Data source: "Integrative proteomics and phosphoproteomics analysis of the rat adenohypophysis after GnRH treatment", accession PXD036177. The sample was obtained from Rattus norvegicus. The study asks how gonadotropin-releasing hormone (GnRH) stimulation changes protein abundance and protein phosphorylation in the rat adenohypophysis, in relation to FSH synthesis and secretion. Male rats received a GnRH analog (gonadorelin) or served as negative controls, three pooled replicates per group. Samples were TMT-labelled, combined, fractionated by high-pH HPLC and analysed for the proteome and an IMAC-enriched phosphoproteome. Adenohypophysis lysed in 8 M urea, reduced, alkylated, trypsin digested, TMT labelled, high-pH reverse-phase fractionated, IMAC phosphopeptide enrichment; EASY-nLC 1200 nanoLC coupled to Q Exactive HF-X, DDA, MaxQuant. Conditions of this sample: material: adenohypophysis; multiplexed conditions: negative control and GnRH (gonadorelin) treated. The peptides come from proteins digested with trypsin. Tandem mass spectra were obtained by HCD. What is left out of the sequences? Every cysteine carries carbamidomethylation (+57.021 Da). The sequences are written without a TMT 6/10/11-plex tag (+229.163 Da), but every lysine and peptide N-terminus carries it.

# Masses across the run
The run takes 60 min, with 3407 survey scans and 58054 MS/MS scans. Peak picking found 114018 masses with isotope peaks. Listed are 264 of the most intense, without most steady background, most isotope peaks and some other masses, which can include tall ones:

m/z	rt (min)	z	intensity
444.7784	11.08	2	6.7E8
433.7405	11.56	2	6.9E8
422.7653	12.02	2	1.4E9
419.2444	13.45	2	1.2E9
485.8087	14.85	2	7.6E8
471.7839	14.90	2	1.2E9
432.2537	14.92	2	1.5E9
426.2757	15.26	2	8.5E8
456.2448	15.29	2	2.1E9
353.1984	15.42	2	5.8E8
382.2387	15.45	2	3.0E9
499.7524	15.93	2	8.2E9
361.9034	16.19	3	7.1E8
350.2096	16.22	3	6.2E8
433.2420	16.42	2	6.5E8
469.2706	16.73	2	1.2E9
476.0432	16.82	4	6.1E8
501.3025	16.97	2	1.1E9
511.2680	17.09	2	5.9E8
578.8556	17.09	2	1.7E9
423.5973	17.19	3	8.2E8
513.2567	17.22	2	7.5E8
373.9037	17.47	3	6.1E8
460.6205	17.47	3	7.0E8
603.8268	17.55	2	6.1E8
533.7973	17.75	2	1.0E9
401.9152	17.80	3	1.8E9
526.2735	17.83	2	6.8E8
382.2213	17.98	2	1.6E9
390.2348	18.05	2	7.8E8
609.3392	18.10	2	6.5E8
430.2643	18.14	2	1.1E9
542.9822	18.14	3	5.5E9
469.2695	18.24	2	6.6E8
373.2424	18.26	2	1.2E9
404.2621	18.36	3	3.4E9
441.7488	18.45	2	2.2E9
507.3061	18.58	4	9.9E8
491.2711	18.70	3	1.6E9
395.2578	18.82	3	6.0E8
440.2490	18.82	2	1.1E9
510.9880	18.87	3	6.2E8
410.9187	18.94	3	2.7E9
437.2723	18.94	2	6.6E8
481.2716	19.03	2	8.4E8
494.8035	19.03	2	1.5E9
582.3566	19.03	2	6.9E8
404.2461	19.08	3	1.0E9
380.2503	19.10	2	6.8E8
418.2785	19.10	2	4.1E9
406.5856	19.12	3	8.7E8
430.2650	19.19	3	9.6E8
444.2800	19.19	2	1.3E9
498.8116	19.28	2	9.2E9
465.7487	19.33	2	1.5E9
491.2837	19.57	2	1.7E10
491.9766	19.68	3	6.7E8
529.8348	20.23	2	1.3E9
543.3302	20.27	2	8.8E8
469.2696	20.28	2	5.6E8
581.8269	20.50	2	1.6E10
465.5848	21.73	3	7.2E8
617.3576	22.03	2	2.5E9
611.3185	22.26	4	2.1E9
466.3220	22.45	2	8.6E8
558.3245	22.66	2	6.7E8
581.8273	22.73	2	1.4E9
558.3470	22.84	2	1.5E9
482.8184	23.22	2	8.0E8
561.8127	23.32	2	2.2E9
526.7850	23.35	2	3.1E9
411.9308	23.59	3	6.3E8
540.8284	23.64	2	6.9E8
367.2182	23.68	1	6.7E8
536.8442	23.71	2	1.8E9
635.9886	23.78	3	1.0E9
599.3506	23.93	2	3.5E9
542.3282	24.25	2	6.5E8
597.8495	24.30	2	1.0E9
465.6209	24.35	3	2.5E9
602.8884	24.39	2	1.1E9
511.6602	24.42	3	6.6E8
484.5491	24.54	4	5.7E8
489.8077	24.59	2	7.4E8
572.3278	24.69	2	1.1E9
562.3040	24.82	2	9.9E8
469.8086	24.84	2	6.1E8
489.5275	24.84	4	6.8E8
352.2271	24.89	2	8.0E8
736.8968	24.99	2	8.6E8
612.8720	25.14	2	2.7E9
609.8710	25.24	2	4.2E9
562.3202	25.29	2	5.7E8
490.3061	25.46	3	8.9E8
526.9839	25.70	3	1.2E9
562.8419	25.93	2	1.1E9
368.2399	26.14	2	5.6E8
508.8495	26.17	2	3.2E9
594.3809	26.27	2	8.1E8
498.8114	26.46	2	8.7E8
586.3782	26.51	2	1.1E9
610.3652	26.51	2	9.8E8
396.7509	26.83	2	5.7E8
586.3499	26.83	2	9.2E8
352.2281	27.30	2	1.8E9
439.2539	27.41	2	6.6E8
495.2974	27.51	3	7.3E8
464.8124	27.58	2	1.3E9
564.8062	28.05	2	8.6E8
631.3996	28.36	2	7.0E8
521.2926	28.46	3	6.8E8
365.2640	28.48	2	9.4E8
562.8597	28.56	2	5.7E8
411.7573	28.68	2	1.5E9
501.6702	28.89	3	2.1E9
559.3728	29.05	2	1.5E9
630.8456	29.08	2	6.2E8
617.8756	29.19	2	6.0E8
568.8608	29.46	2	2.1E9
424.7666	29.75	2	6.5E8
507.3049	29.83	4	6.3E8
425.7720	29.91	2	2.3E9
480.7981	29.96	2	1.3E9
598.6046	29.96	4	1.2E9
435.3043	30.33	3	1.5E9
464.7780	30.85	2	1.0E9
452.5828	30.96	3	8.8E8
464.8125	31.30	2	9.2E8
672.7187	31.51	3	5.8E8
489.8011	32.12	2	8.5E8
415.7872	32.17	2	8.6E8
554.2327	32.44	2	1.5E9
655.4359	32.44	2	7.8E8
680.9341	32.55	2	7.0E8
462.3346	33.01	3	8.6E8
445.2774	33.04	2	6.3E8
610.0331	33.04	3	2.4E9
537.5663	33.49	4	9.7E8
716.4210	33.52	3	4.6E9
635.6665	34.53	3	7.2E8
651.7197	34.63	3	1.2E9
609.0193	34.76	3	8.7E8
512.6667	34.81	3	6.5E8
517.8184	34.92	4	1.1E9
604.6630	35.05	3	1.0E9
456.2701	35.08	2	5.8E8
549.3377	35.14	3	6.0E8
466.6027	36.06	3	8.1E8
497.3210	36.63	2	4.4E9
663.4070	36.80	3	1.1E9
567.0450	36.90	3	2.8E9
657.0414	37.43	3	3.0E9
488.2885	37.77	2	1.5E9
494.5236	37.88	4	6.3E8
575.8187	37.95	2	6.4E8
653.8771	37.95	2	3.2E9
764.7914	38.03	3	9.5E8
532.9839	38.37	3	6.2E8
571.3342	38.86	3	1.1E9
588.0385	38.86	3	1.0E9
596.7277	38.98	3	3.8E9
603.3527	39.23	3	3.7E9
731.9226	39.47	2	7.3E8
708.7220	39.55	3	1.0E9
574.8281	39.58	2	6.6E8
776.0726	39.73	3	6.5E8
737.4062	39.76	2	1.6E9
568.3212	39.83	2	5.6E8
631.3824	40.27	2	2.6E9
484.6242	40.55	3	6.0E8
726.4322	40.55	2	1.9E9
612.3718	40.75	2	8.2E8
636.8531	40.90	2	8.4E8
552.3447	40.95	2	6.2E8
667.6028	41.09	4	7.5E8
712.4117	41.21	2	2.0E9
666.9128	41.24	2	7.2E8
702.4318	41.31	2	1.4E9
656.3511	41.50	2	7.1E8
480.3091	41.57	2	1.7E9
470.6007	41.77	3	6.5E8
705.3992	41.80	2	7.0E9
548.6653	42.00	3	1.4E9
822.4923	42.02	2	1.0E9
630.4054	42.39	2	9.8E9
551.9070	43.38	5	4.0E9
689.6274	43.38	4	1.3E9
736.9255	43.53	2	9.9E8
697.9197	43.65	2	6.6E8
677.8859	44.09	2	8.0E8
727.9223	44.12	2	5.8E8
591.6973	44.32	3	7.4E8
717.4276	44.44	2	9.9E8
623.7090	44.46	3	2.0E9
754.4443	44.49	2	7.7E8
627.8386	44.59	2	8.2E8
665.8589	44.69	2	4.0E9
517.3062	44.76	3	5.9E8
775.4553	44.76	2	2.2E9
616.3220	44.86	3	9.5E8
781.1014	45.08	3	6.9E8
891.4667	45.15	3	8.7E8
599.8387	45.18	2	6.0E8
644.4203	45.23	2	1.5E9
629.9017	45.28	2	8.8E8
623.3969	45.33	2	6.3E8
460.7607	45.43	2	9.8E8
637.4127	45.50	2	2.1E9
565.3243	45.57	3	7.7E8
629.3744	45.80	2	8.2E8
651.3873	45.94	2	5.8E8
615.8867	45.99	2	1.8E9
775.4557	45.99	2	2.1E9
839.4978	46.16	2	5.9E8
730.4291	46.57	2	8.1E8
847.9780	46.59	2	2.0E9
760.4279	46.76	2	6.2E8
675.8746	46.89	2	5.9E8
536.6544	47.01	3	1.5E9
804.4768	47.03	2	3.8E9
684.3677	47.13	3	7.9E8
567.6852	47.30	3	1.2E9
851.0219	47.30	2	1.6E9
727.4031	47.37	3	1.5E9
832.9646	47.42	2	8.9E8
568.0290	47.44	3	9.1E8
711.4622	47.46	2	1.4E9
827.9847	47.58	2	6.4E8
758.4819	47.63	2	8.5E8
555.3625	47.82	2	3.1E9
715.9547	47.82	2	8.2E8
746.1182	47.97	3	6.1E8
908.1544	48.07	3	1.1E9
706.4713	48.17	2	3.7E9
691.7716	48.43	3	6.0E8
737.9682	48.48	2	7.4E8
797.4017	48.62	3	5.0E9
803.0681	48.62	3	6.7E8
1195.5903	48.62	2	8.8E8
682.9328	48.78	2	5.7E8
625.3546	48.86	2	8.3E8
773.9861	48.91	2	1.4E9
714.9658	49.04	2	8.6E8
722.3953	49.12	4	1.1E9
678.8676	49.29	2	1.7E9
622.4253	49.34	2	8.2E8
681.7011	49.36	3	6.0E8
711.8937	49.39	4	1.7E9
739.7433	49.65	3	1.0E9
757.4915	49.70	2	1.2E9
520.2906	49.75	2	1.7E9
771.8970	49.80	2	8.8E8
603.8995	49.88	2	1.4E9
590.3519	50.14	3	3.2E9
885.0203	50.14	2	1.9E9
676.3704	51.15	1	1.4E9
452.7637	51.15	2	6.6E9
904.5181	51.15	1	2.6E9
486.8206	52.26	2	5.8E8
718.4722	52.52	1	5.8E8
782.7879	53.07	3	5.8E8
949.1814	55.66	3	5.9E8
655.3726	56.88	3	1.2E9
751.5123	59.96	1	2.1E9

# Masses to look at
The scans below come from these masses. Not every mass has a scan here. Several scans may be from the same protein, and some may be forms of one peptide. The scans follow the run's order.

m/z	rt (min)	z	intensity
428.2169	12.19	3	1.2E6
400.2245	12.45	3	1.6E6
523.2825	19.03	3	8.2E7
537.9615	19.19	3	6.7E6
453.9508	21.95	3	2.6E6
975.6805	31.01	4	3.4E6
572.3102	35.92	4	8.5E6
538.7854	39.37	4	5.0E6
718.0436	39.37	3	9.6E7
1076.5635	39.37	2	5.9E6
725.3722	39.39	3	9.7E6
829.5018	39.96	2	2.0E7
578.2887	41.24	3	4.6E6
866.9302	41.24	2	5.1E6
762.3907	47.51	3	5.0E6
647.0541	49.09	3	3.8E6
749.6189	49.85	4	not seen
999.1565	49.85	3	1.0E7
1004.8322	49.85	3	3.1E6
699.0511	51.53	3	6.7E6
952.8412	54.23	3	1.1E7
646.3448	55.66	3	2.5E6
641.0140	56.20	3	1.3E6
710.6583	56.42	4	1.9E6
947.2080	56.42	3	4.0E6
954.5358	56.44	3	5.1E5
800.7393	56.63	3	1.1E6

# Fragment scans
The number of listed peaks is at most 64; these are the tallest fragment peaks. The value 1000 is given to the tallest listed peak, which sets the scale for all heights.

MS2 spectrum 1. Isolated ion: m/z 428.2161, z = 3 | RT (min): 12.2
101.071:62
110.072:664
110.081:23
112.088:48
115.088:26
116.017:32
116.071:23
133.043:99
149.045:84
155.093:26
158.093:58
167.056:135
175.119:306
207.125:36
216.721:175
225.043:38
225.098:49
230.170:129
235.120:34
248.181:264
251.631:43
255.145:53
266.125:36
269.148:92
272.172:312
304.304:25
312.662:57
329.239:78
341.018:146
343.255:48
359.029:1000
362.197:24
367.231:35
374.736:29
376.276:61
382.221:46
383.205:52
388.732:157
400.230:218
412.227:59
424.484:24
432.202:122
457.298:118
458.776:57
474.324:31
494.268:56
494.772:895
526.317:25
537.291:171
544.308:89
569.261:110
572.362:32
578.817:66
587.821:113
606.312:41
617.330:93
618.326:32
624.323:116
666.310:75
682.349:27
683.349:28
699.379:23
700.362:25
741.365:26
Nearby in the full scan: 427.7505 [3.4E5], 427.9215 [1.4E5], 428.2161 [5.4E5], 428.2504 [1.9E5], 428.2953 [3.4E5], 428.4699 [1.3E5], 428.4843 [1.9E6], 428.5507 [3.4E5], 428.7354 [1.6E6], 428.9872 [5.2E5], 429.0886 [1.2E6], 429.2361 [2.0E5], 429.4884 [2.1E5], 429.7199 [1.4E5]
Rank 1: INCPHCPR, 0.99
Protein: Ras-responsive element-binding protein 1 (Rreb1, A0A0G2K4K0)
Peaks accounted for: imm H 110.072 | imm R-NH3 112.088 | imm C(cam) 133.043 | y1-NH3 158.093 | y1 175.119 | intact tag 230.170 | y2-NH3 255.145 | y2 272.172 | b1 343.255 | y3 432.202 | b2 457.298 | y4 569.261 | b3 617.330 | y5 666.310

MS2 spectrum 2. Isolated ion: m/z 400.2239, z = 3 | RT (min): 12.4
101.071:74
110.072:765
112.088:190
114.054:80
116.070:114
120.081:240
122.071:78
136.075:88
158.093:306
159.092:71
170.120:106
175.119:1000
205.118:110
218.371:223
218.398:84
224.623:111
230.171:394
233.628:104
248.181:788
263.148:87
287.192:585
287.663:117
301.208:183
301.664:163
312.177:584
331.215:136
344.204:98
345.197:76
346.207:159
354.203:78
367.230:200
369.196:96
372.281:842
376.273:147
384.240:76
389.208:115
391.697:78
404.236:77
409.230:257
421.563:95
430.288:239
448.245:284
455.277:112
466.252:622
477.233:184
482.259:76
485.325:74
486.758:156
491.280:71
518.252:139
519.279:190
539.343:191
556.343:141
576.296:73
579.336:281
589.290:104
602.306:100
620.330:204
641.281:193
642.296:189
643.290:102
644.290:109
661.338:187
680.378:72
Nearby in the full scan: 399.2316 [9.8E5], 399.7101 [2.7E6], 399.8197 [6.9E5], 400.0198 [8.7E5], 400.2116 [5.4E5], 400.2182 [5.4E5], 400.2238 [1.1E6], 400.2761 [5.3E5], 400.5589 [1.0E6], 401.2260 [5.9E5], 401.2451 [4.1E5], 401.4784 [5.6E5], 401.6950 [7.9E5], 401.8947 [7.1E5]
Rank 1: AM(ox)ATLGPHR, 0.99
Protein: Breast cancer metastasis-suppressor 1-like (Predicted), isoform CRA_b (Brms1l, B1WC78)
Peaks accounted for: imm H 110.072 | imm R-NH3 112.088 | y1-NH3 158.093 | y1 175.119 | y3(2+) 205.118 | intact tag 230.171 | y4(2+) 233.628 | b1 301.208 | y2 312.177 | y3 409.230 | b2 448.245 | y4 466.252 | a3 491.280 | b3 519.279 | y5 579.336 | b4 620.330 | y6 680.378

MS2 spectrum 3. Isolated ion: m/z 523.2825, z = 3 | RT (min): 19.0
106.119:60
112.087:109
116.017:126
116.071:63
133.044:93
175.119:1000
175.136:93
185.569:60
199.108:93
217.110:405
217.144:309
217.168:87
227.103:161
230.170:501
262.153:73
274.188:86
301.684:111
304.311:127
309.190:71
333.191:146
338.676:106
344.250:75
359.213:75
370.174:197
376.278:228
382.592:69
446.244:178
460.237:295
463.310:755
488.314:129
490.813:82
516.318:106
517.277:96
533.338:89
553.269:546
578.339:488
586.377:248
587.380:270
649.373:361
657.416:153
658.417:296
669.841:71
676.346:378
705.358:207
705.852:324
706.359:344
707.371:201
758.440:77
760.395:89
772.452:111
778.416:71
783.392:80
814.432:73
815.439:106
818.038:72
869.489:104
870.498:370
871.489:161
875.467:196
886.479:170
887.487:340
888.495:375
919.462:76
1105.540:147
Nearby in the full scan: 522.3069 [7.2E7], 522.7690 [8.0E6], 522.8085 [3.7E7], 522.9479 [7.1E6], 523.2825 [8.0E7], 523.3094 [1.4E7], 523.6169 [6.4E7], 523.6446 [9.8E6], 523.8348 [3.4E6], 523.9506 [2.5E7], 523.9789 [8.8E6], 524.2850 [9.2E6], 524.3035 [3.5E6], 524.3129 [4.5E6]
Rank 1: RFCPEADSK, 0.99
Protein: Golgi apparatus protein 1 (Glg1, Q62638)
Peaks accounted for: imm R-NH3 112.087 | imm C(cam) 133.044 | intact tag 230.170 | b3-NH3(2+) 338.676 | y1 376.278 | b5(2+) 460.237 | y2 463.310 | b2-NH3 516.318 | p-H2O(3+) 517.277 | b2 533.338 | b7(2+) 553.269 | y3 578.339 | y4 649.373 | b3-NH3 676.346 | y5-H2O 760.395 | y5 778.416 | y6 875.467 | b5 919.462 | b7 1105.540

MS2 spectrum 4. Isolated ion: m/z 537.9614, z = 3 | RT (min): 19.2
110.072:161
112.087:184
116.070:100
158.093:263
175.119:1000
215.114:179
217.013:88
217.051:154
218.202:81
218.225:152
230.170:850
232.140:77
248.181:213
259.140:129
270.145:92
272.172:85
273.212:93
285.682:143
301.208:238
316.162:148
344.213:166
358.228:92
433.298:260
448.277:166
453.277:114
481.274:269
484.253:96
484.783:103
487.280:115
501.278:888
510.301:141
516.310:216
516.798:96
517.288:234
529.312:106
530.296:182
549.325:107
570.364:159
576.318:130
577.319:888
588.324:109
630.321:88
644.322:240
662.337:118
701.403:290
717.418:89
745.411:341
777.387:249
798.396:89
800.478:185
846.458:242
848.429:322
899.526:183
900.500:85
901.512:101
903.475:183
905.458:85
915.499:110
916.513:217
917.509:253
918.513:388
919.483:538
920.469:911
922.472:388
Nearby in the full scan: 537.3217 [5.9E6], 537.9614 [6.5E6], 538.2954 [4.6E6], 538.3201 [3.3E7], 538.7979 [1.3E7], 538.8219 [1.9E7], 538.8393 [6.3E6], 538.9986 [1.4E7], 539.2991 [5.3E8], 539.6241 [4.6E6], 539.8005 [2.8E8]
Rank 1: QGGGDPGLMHGK, 0.90
Protein: Retinol dehydrogenase 14 (Rdh14, A6HAN7)
Peaks accounted for: imm H 110.072 | intact tag 230.170 | y3(2+) 285.682 | b1 358.228 | y2 433.298 | y7(2+) 484.783 | y3 570.364 | b5 644.322 | y4 701.403 | b7 798.396

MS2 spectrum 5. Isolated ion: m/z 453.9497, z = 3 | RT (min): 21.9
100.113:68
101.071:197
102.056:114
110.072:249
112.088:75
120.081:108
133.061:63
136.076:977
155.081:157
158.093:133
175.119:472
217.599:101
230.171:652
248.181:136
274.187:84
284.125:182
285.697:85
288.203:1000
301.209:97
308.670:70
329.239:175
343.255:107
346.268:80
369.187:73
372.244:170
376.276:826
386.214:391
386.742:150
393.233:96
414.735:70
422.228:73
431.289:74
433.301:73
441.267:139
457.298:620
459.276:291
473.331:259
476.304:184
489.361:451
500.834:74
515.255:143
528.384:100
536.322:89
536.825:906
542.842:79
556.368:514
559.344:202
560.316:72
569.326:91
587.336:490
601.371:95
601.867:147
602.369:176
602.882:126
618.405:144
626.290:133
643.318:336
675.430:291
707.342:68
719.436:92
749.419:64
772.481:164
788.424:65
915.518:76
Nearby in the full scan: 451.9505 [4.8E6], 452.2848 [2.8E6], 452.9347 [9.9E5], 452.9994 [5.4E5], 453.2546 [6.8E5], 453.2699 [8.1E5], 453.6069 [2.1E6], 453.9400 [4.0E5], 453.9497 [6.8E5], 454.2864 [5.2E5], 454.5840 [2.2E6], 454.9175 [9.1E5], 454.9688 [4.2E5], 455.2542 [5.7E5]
Rank 1: LNLTTDPK, 0.75
Protein: Golgi apparatus protein 1 (Glg1, Q62638), if the peptide is right
Peaks accounted for: intact tag 230.171 | b1 343.255 | y1 376.276 | b2 457.298 | y2 473.331 | b5 772.481
Probable second peptide in the scan: AASQPGELK, charge 3, m/z 453.61; its peaks: b2 372.244 | b3 459.276 | y2 489.361 | b4 587.336 | y3 618.405 | y4 675.430

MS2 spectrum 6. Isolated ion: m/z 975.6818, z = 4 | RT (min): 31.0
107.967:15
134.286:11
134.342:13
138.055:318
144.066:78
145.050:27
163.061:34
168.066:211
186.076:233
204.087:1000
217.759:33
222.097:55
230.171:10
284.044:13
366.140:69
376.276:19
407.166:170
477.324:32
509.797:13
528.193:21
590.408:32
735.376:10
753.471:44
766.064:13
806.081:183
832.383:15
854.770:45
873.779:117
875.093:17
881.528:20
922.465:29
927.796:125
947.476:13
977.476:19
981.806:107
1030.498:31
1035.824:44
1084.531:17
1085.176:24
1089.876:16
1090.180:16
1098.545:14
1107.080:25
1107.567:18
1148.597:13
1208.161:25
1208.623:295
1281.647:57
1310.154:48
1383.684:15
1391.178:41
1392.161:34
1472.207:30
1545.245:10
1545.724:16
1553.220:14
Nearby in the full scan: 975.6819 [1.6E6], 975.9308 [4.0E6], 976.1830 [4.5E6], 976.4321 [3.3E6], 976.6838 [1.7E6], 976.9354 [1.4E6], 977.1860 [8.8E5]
Rank 1: GN(HexNAc2Hex7Fuc1)ITEYQCHQYITK, 0.90
Protein: Golgi apparatus protein 1 (Glg1, Q62638)
Peaks accounted for: HexNAc fragment oxonium 138.055 | HexNAc fragment oxonium 144.066 | HexNAc-2H2O oxonium 168.066 | HexNAc-H2O oxonium 186.076 | HexNAc oxonium 204.087 | intact tag 230.171 | HexHexNAc oxonium 366.140 | y1 376.276 | y2 477.324 | y6(2+) 509.797 | Hex2HexNAc oxonium 528.193 | y3 590.408 | y9(2+) 735.376 | y4 753.471 | Y1(3+) 806.081 | Y1+Fuc(3+) 854.770 | Y2(3+) 873.779 | y5 881.528 | Y2+Fuc(3+) 922.465 | Y3(3+) 927.796 | Y4(3+) 981.806 | Y5(3+) 1035.824 | Y0(2+) 1107.080 | Y1(2+) 1208.623 | Y1+Fuc(2+) 1281.647 | Y2(2+) 1310.154 | Y3(2+) 1391.178 | Y4(2+) 1472.207

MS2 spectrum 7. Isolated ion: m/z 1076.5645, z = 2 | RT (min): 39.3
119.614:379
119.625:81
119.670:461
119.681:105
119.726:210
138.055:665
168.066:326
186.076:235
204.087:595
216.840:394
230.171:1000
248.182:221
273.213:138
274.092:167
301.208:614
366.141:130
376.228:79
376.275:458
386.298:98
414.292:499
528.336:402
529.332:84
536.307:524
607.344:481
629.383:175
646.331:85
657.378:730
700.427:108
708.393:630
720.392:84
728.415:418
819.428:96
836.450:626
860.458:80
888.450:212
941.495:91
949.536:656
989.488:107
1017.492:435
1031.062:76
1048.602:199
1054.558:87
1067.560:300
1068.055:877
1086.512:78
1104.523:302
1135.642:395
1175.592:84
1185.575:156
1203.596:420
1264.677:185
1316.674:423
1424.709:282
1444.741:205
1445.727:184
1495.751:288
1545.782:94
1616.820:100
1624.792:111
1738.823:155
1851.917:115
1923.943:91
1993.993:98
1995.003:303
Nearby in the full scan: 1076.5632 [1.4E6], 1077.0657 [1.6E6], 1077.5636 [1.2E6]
Rank 1: ALNEACESVIQTACK, 0.99
Protein: Golgi apparatus protein 1 (Glg1, Q62638)
Peaks accounted for: intact tag 230.171 | a1 273.213 | b1 301.208 | y1 376.275 | a2 386.298 | b2 414.292 | b3 528.336 | y2 536.307 | y3 607.344 | a4 629.383 | b4 657.378 | y4 708.393 | b5 728.415 | y5-NH3 819.428 | y5 836.450 | a6 860.458 | b6 888.450 | y6 949.536 | b7 1017.492 | y7 1048.602 | p-H2O(2+) 1067.560 | p-NH3(2+) 1068.055 | b8-H2O 1086.512 | b8 1104.523 | y8 1135.642 | a9 1175.592 | b9-H2O 1185.575 | b9 1203.596 | y9 1264.677 | b10 1316.674 | y10 1424.709 | b11 1444.741 | y11 1495.751 | b12 1545.782 | b13 1616.820 | y12 1624.792 | y13 1738.823 | y14 1851.917

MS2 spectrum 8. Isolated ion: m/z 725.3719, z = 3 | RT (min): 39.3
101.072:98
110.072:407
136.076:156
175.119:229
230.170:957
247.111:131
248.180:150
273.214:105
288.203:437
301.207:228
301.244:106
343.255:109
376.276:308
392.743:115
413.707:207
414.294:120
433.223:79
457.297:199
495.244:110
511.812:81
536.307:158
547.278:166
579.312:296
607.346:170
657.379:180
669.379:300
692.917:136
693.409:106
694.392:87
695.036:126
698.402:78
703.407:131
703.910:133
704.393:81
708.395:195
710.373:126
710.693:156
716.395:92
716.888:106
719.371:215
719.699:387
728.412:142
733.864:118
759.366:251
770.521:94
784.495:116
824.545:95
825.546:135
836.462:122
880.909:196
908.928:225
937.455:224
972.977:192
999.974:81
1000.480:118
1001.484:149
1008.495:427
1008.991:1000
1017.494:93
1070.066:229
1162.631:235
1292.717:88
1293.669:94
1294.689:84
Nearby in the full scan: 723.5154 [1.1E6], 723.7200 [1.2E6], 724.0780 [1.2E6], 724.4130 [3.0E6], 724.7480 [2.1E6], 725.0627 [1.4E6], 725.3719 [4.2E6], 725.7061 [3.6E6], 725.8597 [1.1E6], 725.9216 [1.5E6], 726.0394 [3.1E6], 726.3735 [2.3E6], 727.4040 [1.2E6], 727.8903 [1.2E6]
Rank 1: no confident match

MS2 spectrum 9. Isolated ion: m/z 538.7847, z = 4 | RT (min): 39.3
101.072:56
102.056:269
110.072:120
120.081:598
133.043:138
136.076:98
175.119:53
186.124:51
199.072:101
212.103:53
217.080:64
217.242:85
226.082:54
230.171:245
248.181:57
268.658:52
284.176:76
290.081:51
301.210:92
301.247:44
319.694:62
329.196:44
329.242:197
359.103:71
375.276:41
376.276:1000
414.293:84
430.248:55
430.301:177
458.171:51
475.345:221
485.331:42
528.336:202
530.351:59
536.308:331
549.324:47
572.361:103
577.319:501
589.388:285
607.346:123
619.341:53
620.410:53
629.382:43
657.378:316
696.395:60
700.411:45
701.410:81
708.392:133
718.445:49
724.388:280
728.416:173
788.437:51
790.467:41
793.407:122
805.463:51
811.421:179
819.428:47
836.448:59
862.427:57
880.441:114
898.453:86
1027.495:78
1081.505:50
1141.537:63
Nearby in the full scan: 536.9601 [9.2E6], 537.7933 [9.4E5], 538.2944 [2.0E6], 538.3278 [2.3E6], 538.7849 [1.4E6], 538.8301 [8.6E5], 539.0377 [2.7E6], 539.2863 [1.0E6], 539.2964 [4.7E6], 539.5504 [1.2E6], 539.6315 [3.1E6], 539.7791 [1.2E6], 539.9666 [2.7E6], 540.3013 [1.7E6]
The same neutral mass as scan 7, at another charge and at about the same time. Recurring here: scan 7's b3, b4, b5, y1, y2, y3, y4 and y5.
Rank 1: ALNEACESVIQTACK, 0.99
Protein: Golgi apparatus protein 1 (Glg1, Q62638)
Peaks accounted for: imm Q 101.072 | imm E 102.056 | imm C(cam) 133.043 | intact tag 230.171 | y2(2+) 268.658 | b1 301.210 | y1 376.276 | b2 414.293 | b3 528.336 | y2 536.308 | y3 607.346 | a4 629.382 | b4 657.378 | y4 708.392 | b5 728.416 | y5-NH3 819.428 | y5 836.448
Probable second peptide in the scan: AEFFSSENVK, charge 3, m/z 539.30; its peaks: b2 430.248 | y2 475.345 | b3 577.319 | y3 589.388 | b4 724.388 | y5 805.463 | b5 811.421 | b6 898.453 | b7 1027.495 | b8 1141.537

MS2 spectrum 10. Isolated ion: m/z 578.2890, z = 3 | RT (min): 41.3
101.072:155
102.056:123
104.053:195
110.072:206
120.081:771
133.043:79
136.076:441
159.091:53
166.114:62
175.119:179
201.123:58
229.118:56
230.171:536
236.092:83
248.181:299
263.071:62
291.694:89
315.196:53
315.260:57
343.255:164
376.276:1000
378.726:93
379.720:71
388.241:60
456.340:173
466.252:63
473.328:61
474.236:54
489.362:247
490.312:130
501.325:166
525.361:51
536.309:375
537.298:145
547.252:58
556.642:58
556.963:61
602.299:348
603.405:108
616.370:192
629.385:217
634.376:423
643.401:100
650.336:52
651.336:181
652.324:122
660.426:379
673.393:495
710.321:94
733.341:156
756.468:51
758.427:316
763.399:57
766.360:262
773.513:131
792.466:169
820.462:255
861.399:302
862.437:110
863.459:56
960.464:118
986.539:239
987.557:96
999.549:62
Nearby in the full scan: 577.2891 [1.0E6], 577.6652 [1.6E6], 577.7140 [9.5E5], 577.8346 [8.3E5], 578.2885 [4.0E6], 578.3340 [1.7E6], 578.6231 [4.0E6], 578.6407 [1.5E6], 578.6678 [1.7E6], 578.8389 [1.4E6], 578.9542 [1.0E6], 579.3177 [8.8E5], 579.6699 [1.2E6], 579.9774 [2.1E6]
Rank 1: LICGFM(ox)DDCK, 0.99
Protein: Golgi apparatus protein 1 (Glg1, Q62638)
Peaks accounted for: imm M 104.053 | imm F 120.081 | imm C(cam) 133.043 | intact tag 230.171 | a1 315.260 | b1 343.255 | y1 376.276 | b2 456.340 | y2 536.309 | b3 616.370 | y3 651.336 | b4 673.393 | y4 766.360 | a5 792.466 | b5 820.462

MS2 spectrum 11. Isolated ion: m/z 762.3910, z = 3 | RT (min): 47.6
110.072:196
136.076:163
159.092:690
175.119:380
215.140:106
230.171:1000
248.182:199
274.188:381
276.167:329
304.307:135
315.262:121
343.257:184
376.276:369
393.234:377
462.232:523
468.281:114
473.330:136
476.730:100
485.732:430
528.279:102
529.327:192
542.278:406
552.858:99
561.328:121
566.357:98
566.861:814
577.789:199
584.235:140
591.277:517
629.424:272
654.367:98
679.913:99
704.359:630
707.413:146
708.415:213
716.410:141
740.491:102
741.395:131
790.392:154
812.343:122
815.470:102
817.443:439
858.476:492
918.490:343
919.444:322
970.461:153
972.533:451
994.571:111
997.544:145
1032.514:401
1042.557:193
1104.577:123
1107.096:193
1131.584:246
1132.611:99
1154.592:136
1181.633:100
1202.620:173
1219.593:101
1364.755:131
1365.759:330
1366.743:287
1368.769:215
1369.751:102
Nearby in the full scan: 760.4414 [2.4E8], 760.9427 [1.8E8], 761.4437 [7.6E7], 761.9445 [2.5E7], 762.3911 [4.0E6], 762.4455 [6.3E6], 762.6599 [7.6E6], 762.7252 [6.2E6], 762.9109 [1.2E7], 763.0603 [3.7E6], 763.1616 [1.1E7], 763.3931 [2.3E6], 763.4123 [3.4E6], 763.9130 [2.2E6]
Rank 1: HTWSNN(deam)LAVLECLQDVR, 0.60 / HTWSN(deam)NLAVLECLQDVR, 0.40
Protein: Golgi apparatus protein 1 (Glg1, Q62638)
Peaks accounted for (top candidate): imm H 110.072 | imm W 159.092 | y1 175.119 | intact tag 230.171 | y2 274.188 | b2 468.281 | b6-H2O(2+) 476.730 | b6(2+) 485.732 | b7(2+) 542.278 | b8(2+) 577.789 | b3 654.367 | b4 741.395 | y6 790.392 | y7 919.444 | b6 970.461 | y8 1032.514 | y9 1131.584 | b8 1154.592 | y10 1202.620 | b10 1366.743

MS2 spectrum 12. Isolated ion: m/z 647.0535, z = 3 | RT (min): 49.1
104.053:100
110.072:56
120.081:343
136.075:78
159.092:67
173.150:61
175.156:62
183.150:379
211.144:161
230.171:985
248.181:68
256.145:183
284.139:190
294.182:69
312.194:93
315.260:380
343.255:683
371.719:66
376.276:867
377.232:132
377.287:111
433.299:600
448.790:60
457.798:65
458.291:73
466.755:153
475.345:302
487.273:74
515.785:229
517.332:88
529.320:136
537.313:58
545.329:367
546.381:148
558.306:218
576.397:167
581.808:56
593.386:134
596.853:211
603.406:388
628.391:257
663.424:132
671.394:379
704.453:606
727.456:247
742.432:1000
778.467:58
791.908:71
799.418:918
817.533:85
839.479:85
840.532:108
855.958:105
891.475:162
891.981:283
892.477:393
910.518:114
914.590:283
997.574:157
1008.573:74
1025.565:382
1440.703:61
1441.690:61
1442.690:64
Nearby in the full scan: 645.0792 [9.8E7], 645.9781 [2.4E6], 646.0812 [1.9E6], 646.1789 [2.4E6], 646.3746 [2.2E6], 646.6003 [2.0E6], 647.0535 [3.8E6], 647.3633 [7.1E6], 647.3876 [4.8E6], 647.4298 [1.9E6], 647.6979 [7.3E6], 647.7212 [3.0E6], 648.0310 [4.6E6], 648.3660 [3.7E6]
Rank 1: QEALAPWPITGLGK, 0.99
Protein: Transmembrane protein 245 (Tmem245, D3ZXD8)
Peaks accounted for: imm W 159.092 | intact tag 230.171 | int(PIT-H2O) 294.182 | int(PIT) 312.194 | y1 376.276 | y2 433.299 | y7-H2O(2+) 448.790 | y7(2+) 457.798 | b2 487.273 | y3 546.381 | b3 558.306 | y4 603.406 | b4 671.394 | y5 704.453 | b5 742.432 | y6 817.533 | b6 839.479 | y7 914.590 | a7 997.574 | b7 1025.565

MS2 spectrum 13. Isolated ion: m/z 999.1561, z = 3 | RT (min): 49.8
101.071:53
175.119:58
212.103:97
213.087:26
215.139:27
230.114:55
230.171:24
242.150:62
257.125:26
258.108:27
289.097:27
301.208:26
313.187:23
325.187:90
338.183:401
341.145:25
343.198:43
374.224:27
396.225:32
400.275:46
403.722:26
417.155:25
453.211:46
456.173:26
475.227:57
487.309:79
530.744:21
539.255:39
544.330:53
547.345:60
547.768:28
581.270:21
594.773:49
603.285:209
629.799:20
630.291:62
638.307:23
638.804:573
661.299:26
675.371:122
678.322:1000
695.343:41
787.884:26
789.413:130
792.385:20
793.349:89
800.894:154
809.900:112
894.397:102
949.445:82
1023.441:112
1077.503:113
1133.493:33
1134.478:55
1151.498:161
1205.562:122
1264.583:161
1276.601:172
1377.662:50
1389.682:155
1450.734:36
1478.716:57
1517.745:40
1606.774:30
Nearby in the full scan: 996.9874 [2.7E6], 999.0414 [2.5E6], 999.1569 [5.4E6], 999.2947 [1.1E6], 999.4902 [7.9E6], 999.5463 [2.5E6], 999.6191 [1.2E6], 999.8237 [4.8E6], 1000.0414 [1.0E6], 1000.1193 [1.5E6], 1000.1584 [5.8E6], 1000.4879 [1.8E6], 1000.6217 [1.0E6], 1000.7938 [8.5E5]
Rank 1: GSLGMNCQQALQTLIQETDPGADYR, 0.99
Protein: Golgi apparatus protein 1 (Glg1, Q62638)
Peaks accounted for: imm Q 101.071 | y1 175.119 | int(QT-H2O) 212.103 | int(DP) 213.087 | int(TL) 215.139 | int(QT) 230.114 | intact tag 230.171 | int(LQ) 242.150 | int(QQ) 257.125 | int(QE) 258.108 | int(CQ) 289.097 | int(QAL) 313.187 | int(LQT-H2O) 325.187 | y2 338.183 | int(DPGA) 341.145 | int(LQT) 343.198 | b2 374.224 | int(CQQ) 417.155 | y3 453.211 | b3 487.309 | b4 544.330 | y5 581.270 | y6-NH3 661.299 | b5 675.371 | y6 678.322 | b6 789.413 | y7 793.349 | y8 894.397 | b7 949.445 | y9 1023.441 | b8 1077.503 | y10-H2O 1133.493 | y10-NH3 1134.478 | y10 1151.498 | b9 1205.562 | y11 1264.583 | b10 1276.601 | y12 1377.662 | b11 1389.682 | y13 1478.716 | b12 1517.745 | y14 1606.774

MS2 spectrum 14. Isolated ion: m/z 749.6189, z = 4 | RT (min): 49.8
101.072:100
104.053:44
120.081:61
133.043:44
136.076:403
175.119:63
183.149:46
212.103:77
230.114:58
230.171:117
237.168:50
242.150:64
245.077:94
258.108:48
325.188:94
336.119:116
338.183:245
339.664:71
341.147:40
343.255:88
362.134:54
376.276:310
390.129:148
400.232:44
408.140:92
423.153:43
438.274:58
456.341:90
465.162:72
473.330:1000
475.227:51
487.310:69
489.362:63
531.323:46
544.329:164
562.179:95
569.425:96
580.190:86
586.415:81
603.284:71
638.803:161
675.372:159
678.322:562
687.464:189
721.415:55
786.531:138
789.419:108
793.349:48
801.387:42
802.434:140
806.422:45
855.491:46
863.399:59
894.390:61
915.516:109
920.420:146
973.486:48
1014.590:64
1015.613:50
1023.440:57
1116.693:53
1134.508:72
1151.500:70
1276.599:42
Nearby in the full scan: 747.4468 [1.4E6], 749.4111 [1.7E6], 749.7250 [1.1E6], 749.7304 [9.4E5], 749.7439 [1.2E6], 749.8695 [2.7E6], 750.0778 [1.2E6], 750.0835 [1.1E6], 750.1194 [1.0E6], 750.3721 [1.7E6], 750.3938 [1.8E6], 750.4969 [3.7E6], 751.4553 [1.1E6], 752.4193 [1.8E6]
The same neutral mass as scan 13, in a different charge state and at about the same time. The peaks in common include scan 13's b10, y1, y2, y6, y7, y8, y9 and y10.
Rank 1: GSLGMNCQQALQTLIQETDPGADYR, 0.99
Protein: Golgi apparatus protein 1 (Glg1, Q62638)
Peaks accounted for: imm Q 101.072 | imm M 104.053 | imm C(cam) 133.043 | imm Y 136.076 | y1 175.119 | intact tag 230.171 | y2 338.183 | y6(2+) 339.664 | int(DPGA) 341.147 | b3 487.310 | b4 544.329 | b5 675.372 | y6 678.322 | b6 789.419 | y7 793.349 | y8 894.390 | y9 1023.440 | y10 1151.500 | b10 1276.599
Probable second peptide in the scan: LALCDIVVDVGGEYNPQR, charge 3, m/z 749.73; its peaks: y3 400.232 | b5 802.434 | y7 863.399 | b6 915.516 | y8 920.420 | b7 1014.590

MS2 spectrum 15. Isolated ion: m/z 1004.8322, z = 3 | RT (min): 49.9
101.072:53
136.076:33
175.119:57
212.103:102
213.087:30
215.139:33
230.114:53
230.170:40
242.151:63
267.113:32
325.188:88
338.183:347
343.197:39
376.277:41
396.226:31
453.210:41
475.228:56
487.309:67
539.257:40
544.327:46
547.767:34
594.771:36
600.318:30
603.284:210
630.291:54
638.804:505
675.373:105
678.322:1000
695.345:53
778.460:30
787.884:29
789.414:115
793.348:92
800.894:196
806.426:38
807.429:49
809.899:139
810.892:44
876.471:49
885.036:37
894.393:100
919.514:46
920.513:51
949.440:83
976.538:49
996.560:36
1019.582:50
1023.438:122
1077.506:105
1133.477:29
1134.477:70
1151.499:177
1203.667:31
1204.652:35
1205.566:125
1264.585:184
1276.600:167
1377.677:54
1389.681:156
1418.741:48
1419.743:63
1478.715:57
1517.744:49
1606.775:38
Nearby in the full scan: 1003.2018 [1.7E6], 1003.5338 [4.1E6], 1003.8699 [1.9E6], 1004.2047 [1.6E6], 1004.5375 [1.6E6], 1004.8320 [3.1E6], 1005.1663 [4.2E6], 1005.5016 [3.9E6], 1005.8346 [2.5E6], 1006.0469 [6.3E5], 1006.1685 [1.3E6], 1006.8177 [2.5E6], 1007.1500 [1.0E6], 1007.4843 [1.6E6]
Rank 1: GSLGMNCQQALQTLIQETDP(ox)GADYR at M+1, 0.90
Protein: Golgi apparatus protein 1 (Glg1, Q62638)
Peaks accounted for: imm Q 101.072 | imm Y 136.076 | y1 175.119 | intact tag 230.170 | int(LQT-H2O) 325.188 | y2 338.183 | int(LQT) 343.197 | y3 453.210 | b3 487.309 | b4 544.327 | b5 675.373 | b6 789.414 | b7 949.440 | b8 1077.506 | b9 1205.566 | b10 1276.600 | b11 1389.681 | b12 1517.744

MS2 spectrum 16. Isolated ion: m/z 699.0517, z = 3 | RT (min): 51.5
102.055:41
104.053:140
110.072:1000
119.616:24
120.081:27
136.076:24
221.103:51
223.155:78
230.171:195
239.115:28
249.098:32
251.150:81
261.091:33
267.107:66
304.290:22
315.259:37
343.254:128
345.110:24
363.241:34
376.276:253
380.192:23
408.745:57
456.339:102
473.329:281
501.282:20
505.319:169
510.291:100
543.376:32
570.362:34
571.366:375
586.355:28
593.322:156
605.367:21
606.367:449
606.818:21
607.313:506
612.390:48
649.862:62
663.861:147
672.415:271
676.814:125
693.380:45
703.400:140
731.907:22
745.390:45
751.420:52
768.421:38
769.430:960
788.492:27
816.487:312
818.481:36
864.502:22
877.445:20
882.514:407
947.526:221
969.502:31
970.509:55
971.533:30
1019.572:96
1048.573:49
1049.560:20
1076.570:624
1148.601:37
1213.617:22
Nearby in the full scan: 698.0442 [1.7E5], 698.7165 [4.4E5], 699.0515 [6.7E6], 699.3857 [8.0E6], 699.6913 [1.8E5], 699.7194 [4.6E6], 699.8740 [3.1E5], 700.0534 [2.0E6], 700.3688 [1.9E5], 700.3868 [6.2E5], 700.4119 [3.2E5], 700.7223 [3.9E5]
Rank 1: ILSCLMEHLYTEK, 0.99
Protein: Golgi apparatus protein 1 (Glg1, Q62638)
Peaks accounted for: imm E 102.055 | imm M 104.053 | imm H 110.072 | imm Y 136.076 | int(HL-CO) 223.155 | intact tag 230.171 | int(EH-CO) 239.115 | int(EH-H2O) 249.098 | int(HL) 251.150 | int(ME) 261.091 | int(EH) 267.107 | a1 315.259 | b1 343.254 | y1 376.276 | int(EHL) 380.192 | b2 456.339 | y6-H2O(2+) 501.282 | y2 505.319 | y6(2+) 510.291 | b3 543.376 | y3 606.367 | b8(2+) 607.313 | b9(2+) 663.861 | p-NH3(3+) 693.380 | b4 703.400 | b10(2+) 745.390 | y4-H2O 751.420 | y4 769.430 | a5 788.492 | b5 816.487 | y5-H2O 864.502 | y5 882.514 | b6 947.526 | y6 1019.572 | a7 1048.573 | b7 1076.570 | b8 1213.617

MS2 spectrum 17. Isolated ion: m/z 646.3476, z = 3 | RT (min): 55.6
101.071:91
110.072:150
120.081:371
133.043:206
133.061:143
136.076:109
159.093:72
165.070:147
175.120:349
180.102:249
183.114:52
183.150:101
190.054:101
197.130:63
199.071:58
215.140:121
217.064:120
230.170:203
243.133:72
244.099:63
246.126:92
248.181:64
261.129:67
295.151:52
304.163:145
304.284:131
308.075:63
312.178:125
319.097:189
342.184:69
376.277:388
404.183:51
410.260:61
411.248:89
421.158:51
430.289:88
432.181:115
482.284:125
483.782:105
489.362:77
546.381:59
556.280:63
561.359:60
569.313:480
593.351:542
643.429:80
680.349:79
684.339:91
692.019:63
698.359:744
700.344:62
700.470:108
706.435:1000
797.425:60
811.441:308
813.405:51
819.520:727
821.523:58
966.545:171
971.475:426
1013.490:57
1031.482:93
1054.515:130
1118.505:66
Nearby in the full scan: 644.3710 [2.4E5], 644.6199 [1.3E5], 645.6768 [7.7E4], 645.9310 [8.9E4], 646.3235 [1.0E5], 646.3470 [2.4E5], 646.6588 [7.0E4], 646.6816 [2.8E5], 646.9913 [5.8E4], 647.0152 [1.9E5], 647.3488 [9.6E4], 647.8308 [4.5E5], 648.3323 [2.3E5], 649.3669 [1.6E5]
Rank 1: LSYLLM(ox)CLESAVHR, 0.99
Protein: Golgi apparatus protein 1 (Glg1, Q62638)
Peaks accounted for: imm H 110.072 | imm C(cam) 133.043 | imm Y 136.076 | y1 175.120 | int(LE-CO) 215.140 | intact tag 230.170 | int(LE) 243.133 | int(LM(ox)) 261.129 | y2-NH3 295.151 | int(M(ox)C) 308.075 | y2 312.178 | y3 411.248 | int(LM(ox)C) 421.158 | b2 430.289 | y4 482.284 | y5 569.313 | b3 593.351 | y6-H2O 680.349 | y6 698.359 | b4 706.435 | y7 811.441 | b5 819.520 | y8 971.475 | y9-CH4SO 1054.515 | y9 1118.505

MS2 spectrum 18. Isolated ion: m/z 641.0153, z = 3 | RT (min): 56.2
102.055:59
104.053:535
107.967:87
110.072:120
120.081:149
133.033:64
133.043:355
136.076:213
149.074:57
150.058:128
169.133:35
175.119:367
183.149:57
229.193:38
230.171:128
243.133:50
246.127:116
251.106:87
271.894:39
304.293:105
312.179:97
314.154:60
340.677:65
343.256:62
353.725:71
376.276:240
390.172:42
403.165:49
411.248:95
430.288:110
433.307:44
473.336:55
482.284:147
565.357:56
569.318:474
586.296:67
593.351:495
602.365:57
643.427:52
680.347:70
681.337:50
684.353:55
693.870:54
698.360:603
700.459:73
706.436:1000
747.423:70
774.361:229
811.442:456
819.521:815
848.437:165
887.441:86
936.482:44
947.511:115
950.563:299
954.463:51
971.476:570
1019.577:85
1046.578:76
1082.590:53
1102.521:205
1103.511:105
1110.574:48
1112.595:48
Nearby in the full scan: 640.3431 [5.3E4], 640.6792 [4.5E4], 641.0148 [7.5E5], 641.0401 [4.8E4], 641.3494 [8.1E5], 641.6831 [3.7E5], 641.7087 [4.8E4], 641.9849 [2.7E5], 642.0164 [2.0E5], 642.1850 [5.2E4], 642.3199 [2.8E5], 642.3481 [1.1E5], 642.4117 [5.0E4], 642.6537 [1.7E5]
Compared with scan 17, this peptide measures about 16.00 Da lighter. Recurring here: scan 17's y1, y2, y3, y4, y5, y6, y7 and y8. Shifted by that mass: scan 17's y9 to 1102.521.
Rank 1: LSYLLMCLESAVHR, 0.99
Protein: Golgi apparatus protein 1 (Glg1, Q62638)
Peaks accounted for: imm E 102.055 | imm M 104.053 | imm H 110.072 | imm C(cam) 133.043 | imm Y 136.076 | y1 175.119 | intact tag 230.171 | int(LE) 243.133 | y2 312.179 | y6-H2O(2+) 340.677 | b1 343.256 | int(CLE) 403.165 | y3 411.248 | b2 430.288 | y4 482.284 | a3 565.357 | y5 569.318 | b3 593.351 | y6-H2O 680.347 | y6-NH3 681.337 | y6 698.360 | b4 706.436 | y7 811.442 | b5 819.521 | b6 950.563 | y8 971.476 | y9 1102.521

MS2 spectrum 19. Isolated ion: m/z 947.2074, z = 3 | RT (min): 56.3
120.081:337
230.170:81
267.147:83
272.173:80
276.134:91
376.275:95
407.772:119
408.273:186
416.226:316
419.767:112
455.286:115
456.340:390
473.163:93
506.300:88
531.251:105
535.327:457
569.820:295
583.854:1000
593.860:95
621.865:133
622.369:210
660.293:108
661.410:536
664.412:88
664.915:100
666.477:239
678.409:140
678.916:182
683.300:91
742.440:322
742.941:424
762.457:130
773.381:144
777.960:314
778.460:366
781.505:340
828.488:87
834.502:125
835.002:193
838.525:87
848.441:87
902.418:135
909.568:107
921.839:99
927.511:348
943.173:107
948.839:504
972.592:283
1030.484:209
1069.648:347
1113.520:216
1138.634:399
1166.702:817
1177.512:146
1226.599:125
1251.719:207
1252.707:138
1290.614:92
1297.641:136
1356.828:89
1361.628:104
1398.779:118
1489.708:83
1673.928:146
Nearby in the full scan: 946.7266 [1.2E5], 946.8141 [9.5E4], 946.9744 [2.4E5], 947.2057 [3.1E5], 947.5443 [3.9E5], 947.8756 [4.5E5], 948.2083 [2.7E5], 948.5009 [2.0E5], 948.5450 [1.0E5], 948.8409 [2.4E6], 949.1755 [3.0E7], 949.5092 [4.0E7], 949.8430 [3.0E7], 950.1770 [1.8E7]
Rank 1: LLPIDGANDLFFQPPPLTPTSK, 0.99
Protein: Protein O-GlcNAcase (Oga, Q8VIJ5)
Peaks accounted for: imm F 120.081 | intact tag 230.170 | int(FQ) 276.134 | y1 376.275 | b2 456.340 | int(PPPLT) 506.300 | y8(2+) 535.327 | y9(2+) 583.854 | y4 661.410 | b4 666.477 | y5 762.457 | b5 781.505 | b6 838.525 | b7 909.568 | y7 972.592 | y8 1069.648 | b9 1138.634 | y9 1166.702 | b10 1251.719 | b11 1398.779 | b13 1673.928

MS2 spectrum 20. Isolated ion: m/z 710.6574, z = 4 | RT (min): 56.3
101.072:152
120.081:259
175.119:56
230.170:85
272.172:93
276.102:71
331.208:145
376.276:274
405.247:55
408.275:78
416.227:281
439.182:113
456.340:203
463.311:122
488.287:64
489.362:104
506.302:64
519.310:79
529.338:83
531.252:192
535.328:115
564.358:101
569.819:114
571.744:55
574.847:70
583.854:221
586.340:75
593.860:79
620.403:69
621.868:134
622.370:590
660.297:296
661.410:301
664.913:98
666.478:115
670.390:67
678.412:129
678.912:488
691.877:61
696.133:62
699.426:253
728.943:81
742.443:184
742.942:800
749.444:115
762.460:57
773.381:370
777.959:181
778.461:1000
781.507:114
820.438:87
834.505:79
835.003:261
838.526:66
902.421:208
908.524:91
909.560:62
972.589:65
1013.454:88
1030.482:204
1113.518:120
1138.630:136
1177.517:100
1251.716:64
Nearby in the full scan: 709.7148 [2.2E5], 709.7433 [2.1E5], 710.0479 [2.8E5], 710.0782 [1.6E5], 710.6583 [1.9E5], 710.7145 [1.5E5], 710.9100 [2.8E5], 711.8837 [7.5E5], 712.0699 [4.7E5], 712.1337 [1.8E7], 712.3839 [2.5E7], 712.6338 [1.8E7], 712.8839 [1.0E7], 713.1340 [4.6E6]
The same neutral mass as scan 19, at another charge and at about the same time. Shared peaks include that scan's b9, b10, y1, y4, y5, y7, y8(2+) and y9(2+).
Rank 1: LLPIDGANDLFFQPPPLTPTSK, 0.99
Protein: Protein O-GlcNAcase (Oga, Q8VIJ5)
Peaks accounted for: imm Q 101.072 | imm F 120.081 | intact tag 230.170 | y4(2+) 331.208 | y1 376.276 | b2 456.340 | y2 463.311 | int(PPPLT) 506.302 | y8(2+) 535.328 | y3 564.358 | y9-H2O(2+) 574.847 | y9(2+) 583.854 | y4 661.410 | b4 666.478 | y5 762.460 | b5 781.507 | b6 838.526 | b7 909.560 | y7 972.589 | b9 1138.630 | b10 1251.716

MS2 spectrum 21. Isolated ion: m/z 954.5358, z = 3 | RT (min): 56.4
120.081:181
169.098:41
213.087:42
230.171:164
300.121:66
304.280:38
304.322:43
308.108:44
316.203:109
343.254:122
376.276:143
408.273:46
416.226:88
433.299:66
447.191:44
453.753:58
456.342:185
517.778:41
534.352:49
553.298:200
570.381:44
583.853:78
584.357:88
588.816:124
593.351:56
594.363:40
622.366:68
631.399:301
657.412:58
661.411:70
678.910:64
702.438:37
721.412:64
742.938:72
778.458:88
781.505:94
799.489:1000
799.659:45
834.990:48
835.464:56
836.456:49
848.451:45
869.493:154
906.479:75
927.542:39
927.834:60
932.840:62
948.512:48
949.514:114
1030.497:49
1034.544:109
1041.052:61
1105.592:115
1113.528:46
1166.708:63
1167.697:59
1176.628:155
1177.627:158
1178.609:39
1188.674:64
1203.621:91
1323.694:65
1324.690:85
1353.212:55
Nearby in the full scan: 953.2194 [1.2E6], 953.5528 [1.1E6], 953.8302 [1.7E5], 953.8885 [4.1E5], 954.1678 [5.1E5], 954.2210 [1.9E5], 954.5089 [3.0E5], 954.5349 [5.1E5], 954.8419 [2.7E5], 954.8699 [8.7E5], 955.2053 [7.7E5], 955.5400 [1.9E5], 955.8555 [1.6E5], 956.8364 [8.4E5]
Rank 1: LLPIDGANDLFFQPPPLTPTSK with a sodium ion in place of a proton (+21.982 Da); the site is not settled, 0.40
Protein: Protein O-GlcNAcase (Oga, Q8VIJ5), if the peptide is right
Peaks accounted for: imm F 120.081 | intact tag 230.171 | b1 343.254 | y1 376.276 | b2 456.342 | y9(2+) 583.853 | y9(2+) M+1 584.357 | y4 661.411 | y11(2+) 721.412 | b5 781.505 | y17(2+) 1041.052 | y9 1166.708 | y20(2+) 1203.621

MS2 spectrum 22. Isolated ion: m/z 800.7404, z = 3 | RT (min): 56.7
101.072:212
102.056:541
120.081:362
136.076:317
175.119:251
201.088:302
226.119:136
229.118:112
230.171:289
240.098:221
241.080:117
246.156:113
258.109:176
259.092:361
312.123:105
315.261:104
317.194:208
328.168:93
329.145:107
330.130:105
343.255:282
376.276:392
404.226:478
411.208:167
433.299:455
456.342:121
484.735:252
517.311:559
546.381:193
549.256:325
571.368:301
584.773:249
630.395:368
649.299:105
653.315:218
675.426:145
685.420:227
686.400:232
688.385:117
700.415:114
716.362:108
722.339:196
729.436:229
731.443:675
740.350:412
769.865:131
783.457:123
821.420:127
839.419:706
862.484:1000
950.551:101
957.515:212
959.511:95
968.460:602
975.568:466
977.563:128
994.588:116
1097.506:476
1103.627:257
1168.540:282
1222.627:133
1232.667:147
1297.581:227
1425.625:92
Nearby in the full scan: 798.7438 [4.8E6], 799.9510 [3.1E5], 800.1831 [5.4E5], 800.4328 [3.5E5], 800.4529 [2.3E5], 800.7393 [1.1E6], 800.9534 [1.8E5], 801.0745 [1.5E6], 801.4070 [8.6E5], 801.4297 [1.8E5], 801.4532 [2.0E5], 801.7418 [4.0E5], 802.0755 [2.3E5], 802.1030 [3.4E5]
Rank 1: EMYSVEEAEQLMTLISAAR, 0.99
Protein: Protein O-GlcNAcase (Oga, Q8VIJ5)
Peaks accounted for: imm Q 101.072 | imm E 102.056 | imm Y 136.076 | y1 175.119 | int(EA) 201.088 | int(VE) 229.118 | intact tag 230.171 | int(EQ-H2O) 240.098 | int(EE-H2O) 241.080 | y2 246.156 | int(EQ) 258.109 | int(EE) 259.092 | y3 317.194 | int(AEQ) 329.145 | int(EEA) 330.130 | y4 404.226 | y5 517.311 | y6 630.395 | b3 653.315 | b4-H2O 722.339 | y7 731.443 | b4 740.350 | b5 839.419 | y8 862.484 | b6 968.460 | y9 975.568 | b7 1097.506 | y10 1103.627 | b8 1168.540 | y11 1232.667 | b9 1297.581

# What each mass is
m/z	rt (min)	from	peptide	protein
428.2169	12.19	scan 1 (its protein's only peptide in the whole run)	INCPHCPR	Rreb1 (rests on one peptide)
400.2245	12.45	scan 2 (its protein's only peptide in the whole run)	AM(ox)ATLGPHR	Brms1l (rests on one peptide)
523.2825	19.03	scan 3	RFCPEADSK	Glg1
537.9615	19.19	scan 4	QGGGDPGLMHGK	Rdh14
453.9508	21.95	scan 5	LNLTTDPK (uncertain)	Glg1, if the peptide is right
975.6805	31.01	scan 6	GN(HexNAc2Hex7Fuc1)ITEYQCHQYITK	Glg1
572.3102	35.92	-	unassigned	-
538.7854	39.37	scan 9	ALNEACESVIQTACK	Glg1
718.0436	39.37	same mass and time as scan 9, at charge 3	ALNEACESVIQTACK	Glg1
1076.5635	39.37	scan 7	ALNEACESVIQTACK	Glg1
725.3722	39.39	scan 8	unassigned	-
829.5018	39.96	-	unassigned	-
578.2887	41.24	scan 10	LICGFM(ox)DDCK	Glg1
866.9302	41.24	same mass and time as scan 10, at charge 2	LICGFM(ox)DDCK	Glg1
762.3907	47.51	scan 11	HTWSNN(deam)LAVLECLQDVR (site uncertain)	Glg1
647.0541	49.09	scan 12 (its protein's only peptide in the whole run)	QEALAPWPITGLGK	Tmem245 (rests on one peptide)
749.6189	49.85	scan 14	GSLGMNCQQALQTLIQETDPGADYR	Glg1
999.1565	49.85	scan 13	GSLGMNCQQALQTLIQETDPGADYR	Glg1
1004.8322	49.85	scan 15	GSLGMNCQQALQTLIQETDP(ox)GADYR at M+1	Glg1
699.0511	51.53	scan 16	ILSCLMEHLYTEK	Glg1
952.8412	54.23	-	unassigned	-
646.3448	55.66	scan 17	LSYLLM(ox)CLESAVHR	Glg1
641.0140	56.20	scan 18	LSYLLMCLESAVHR	Glg1
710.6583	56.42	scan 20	LLPIDGANDLFFQPPPLTPTSK	Oga
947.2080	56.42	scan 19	LLPIDGANDLFFQPPPLTPTSK	Oga
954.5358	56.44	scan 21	LLPIDGANDLFFQPPPLTPTSK with a sodium ion in place of a proton (+21.982 Da); the site is not settled (only a guess)	Oga, if the peptide is right
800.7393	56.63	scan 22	EMYSVEEAEQLMTLISAAR	Oga

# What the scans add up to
- Scans 3, 6, 7, 9, 10, 11, 13, 14, 15, 16, 17 and 18: 8 peptides of Golgi apparatus protein 1 (Glg1, Q62638). These scans cover residues 121-137, 201-214, 225-234, 390-403, 466-490, 494-508, 517-529 and 882-890 of its 1171 residues. Scan 5 may belong here too.
- Scans 19, 20 and 22: 2 peptides of Protein O-GlcNAcase (Oga, Q8VIJ5). These scans cover residues 109-127 and 692-713 of its 916 residues. Scan 21 may belong here too.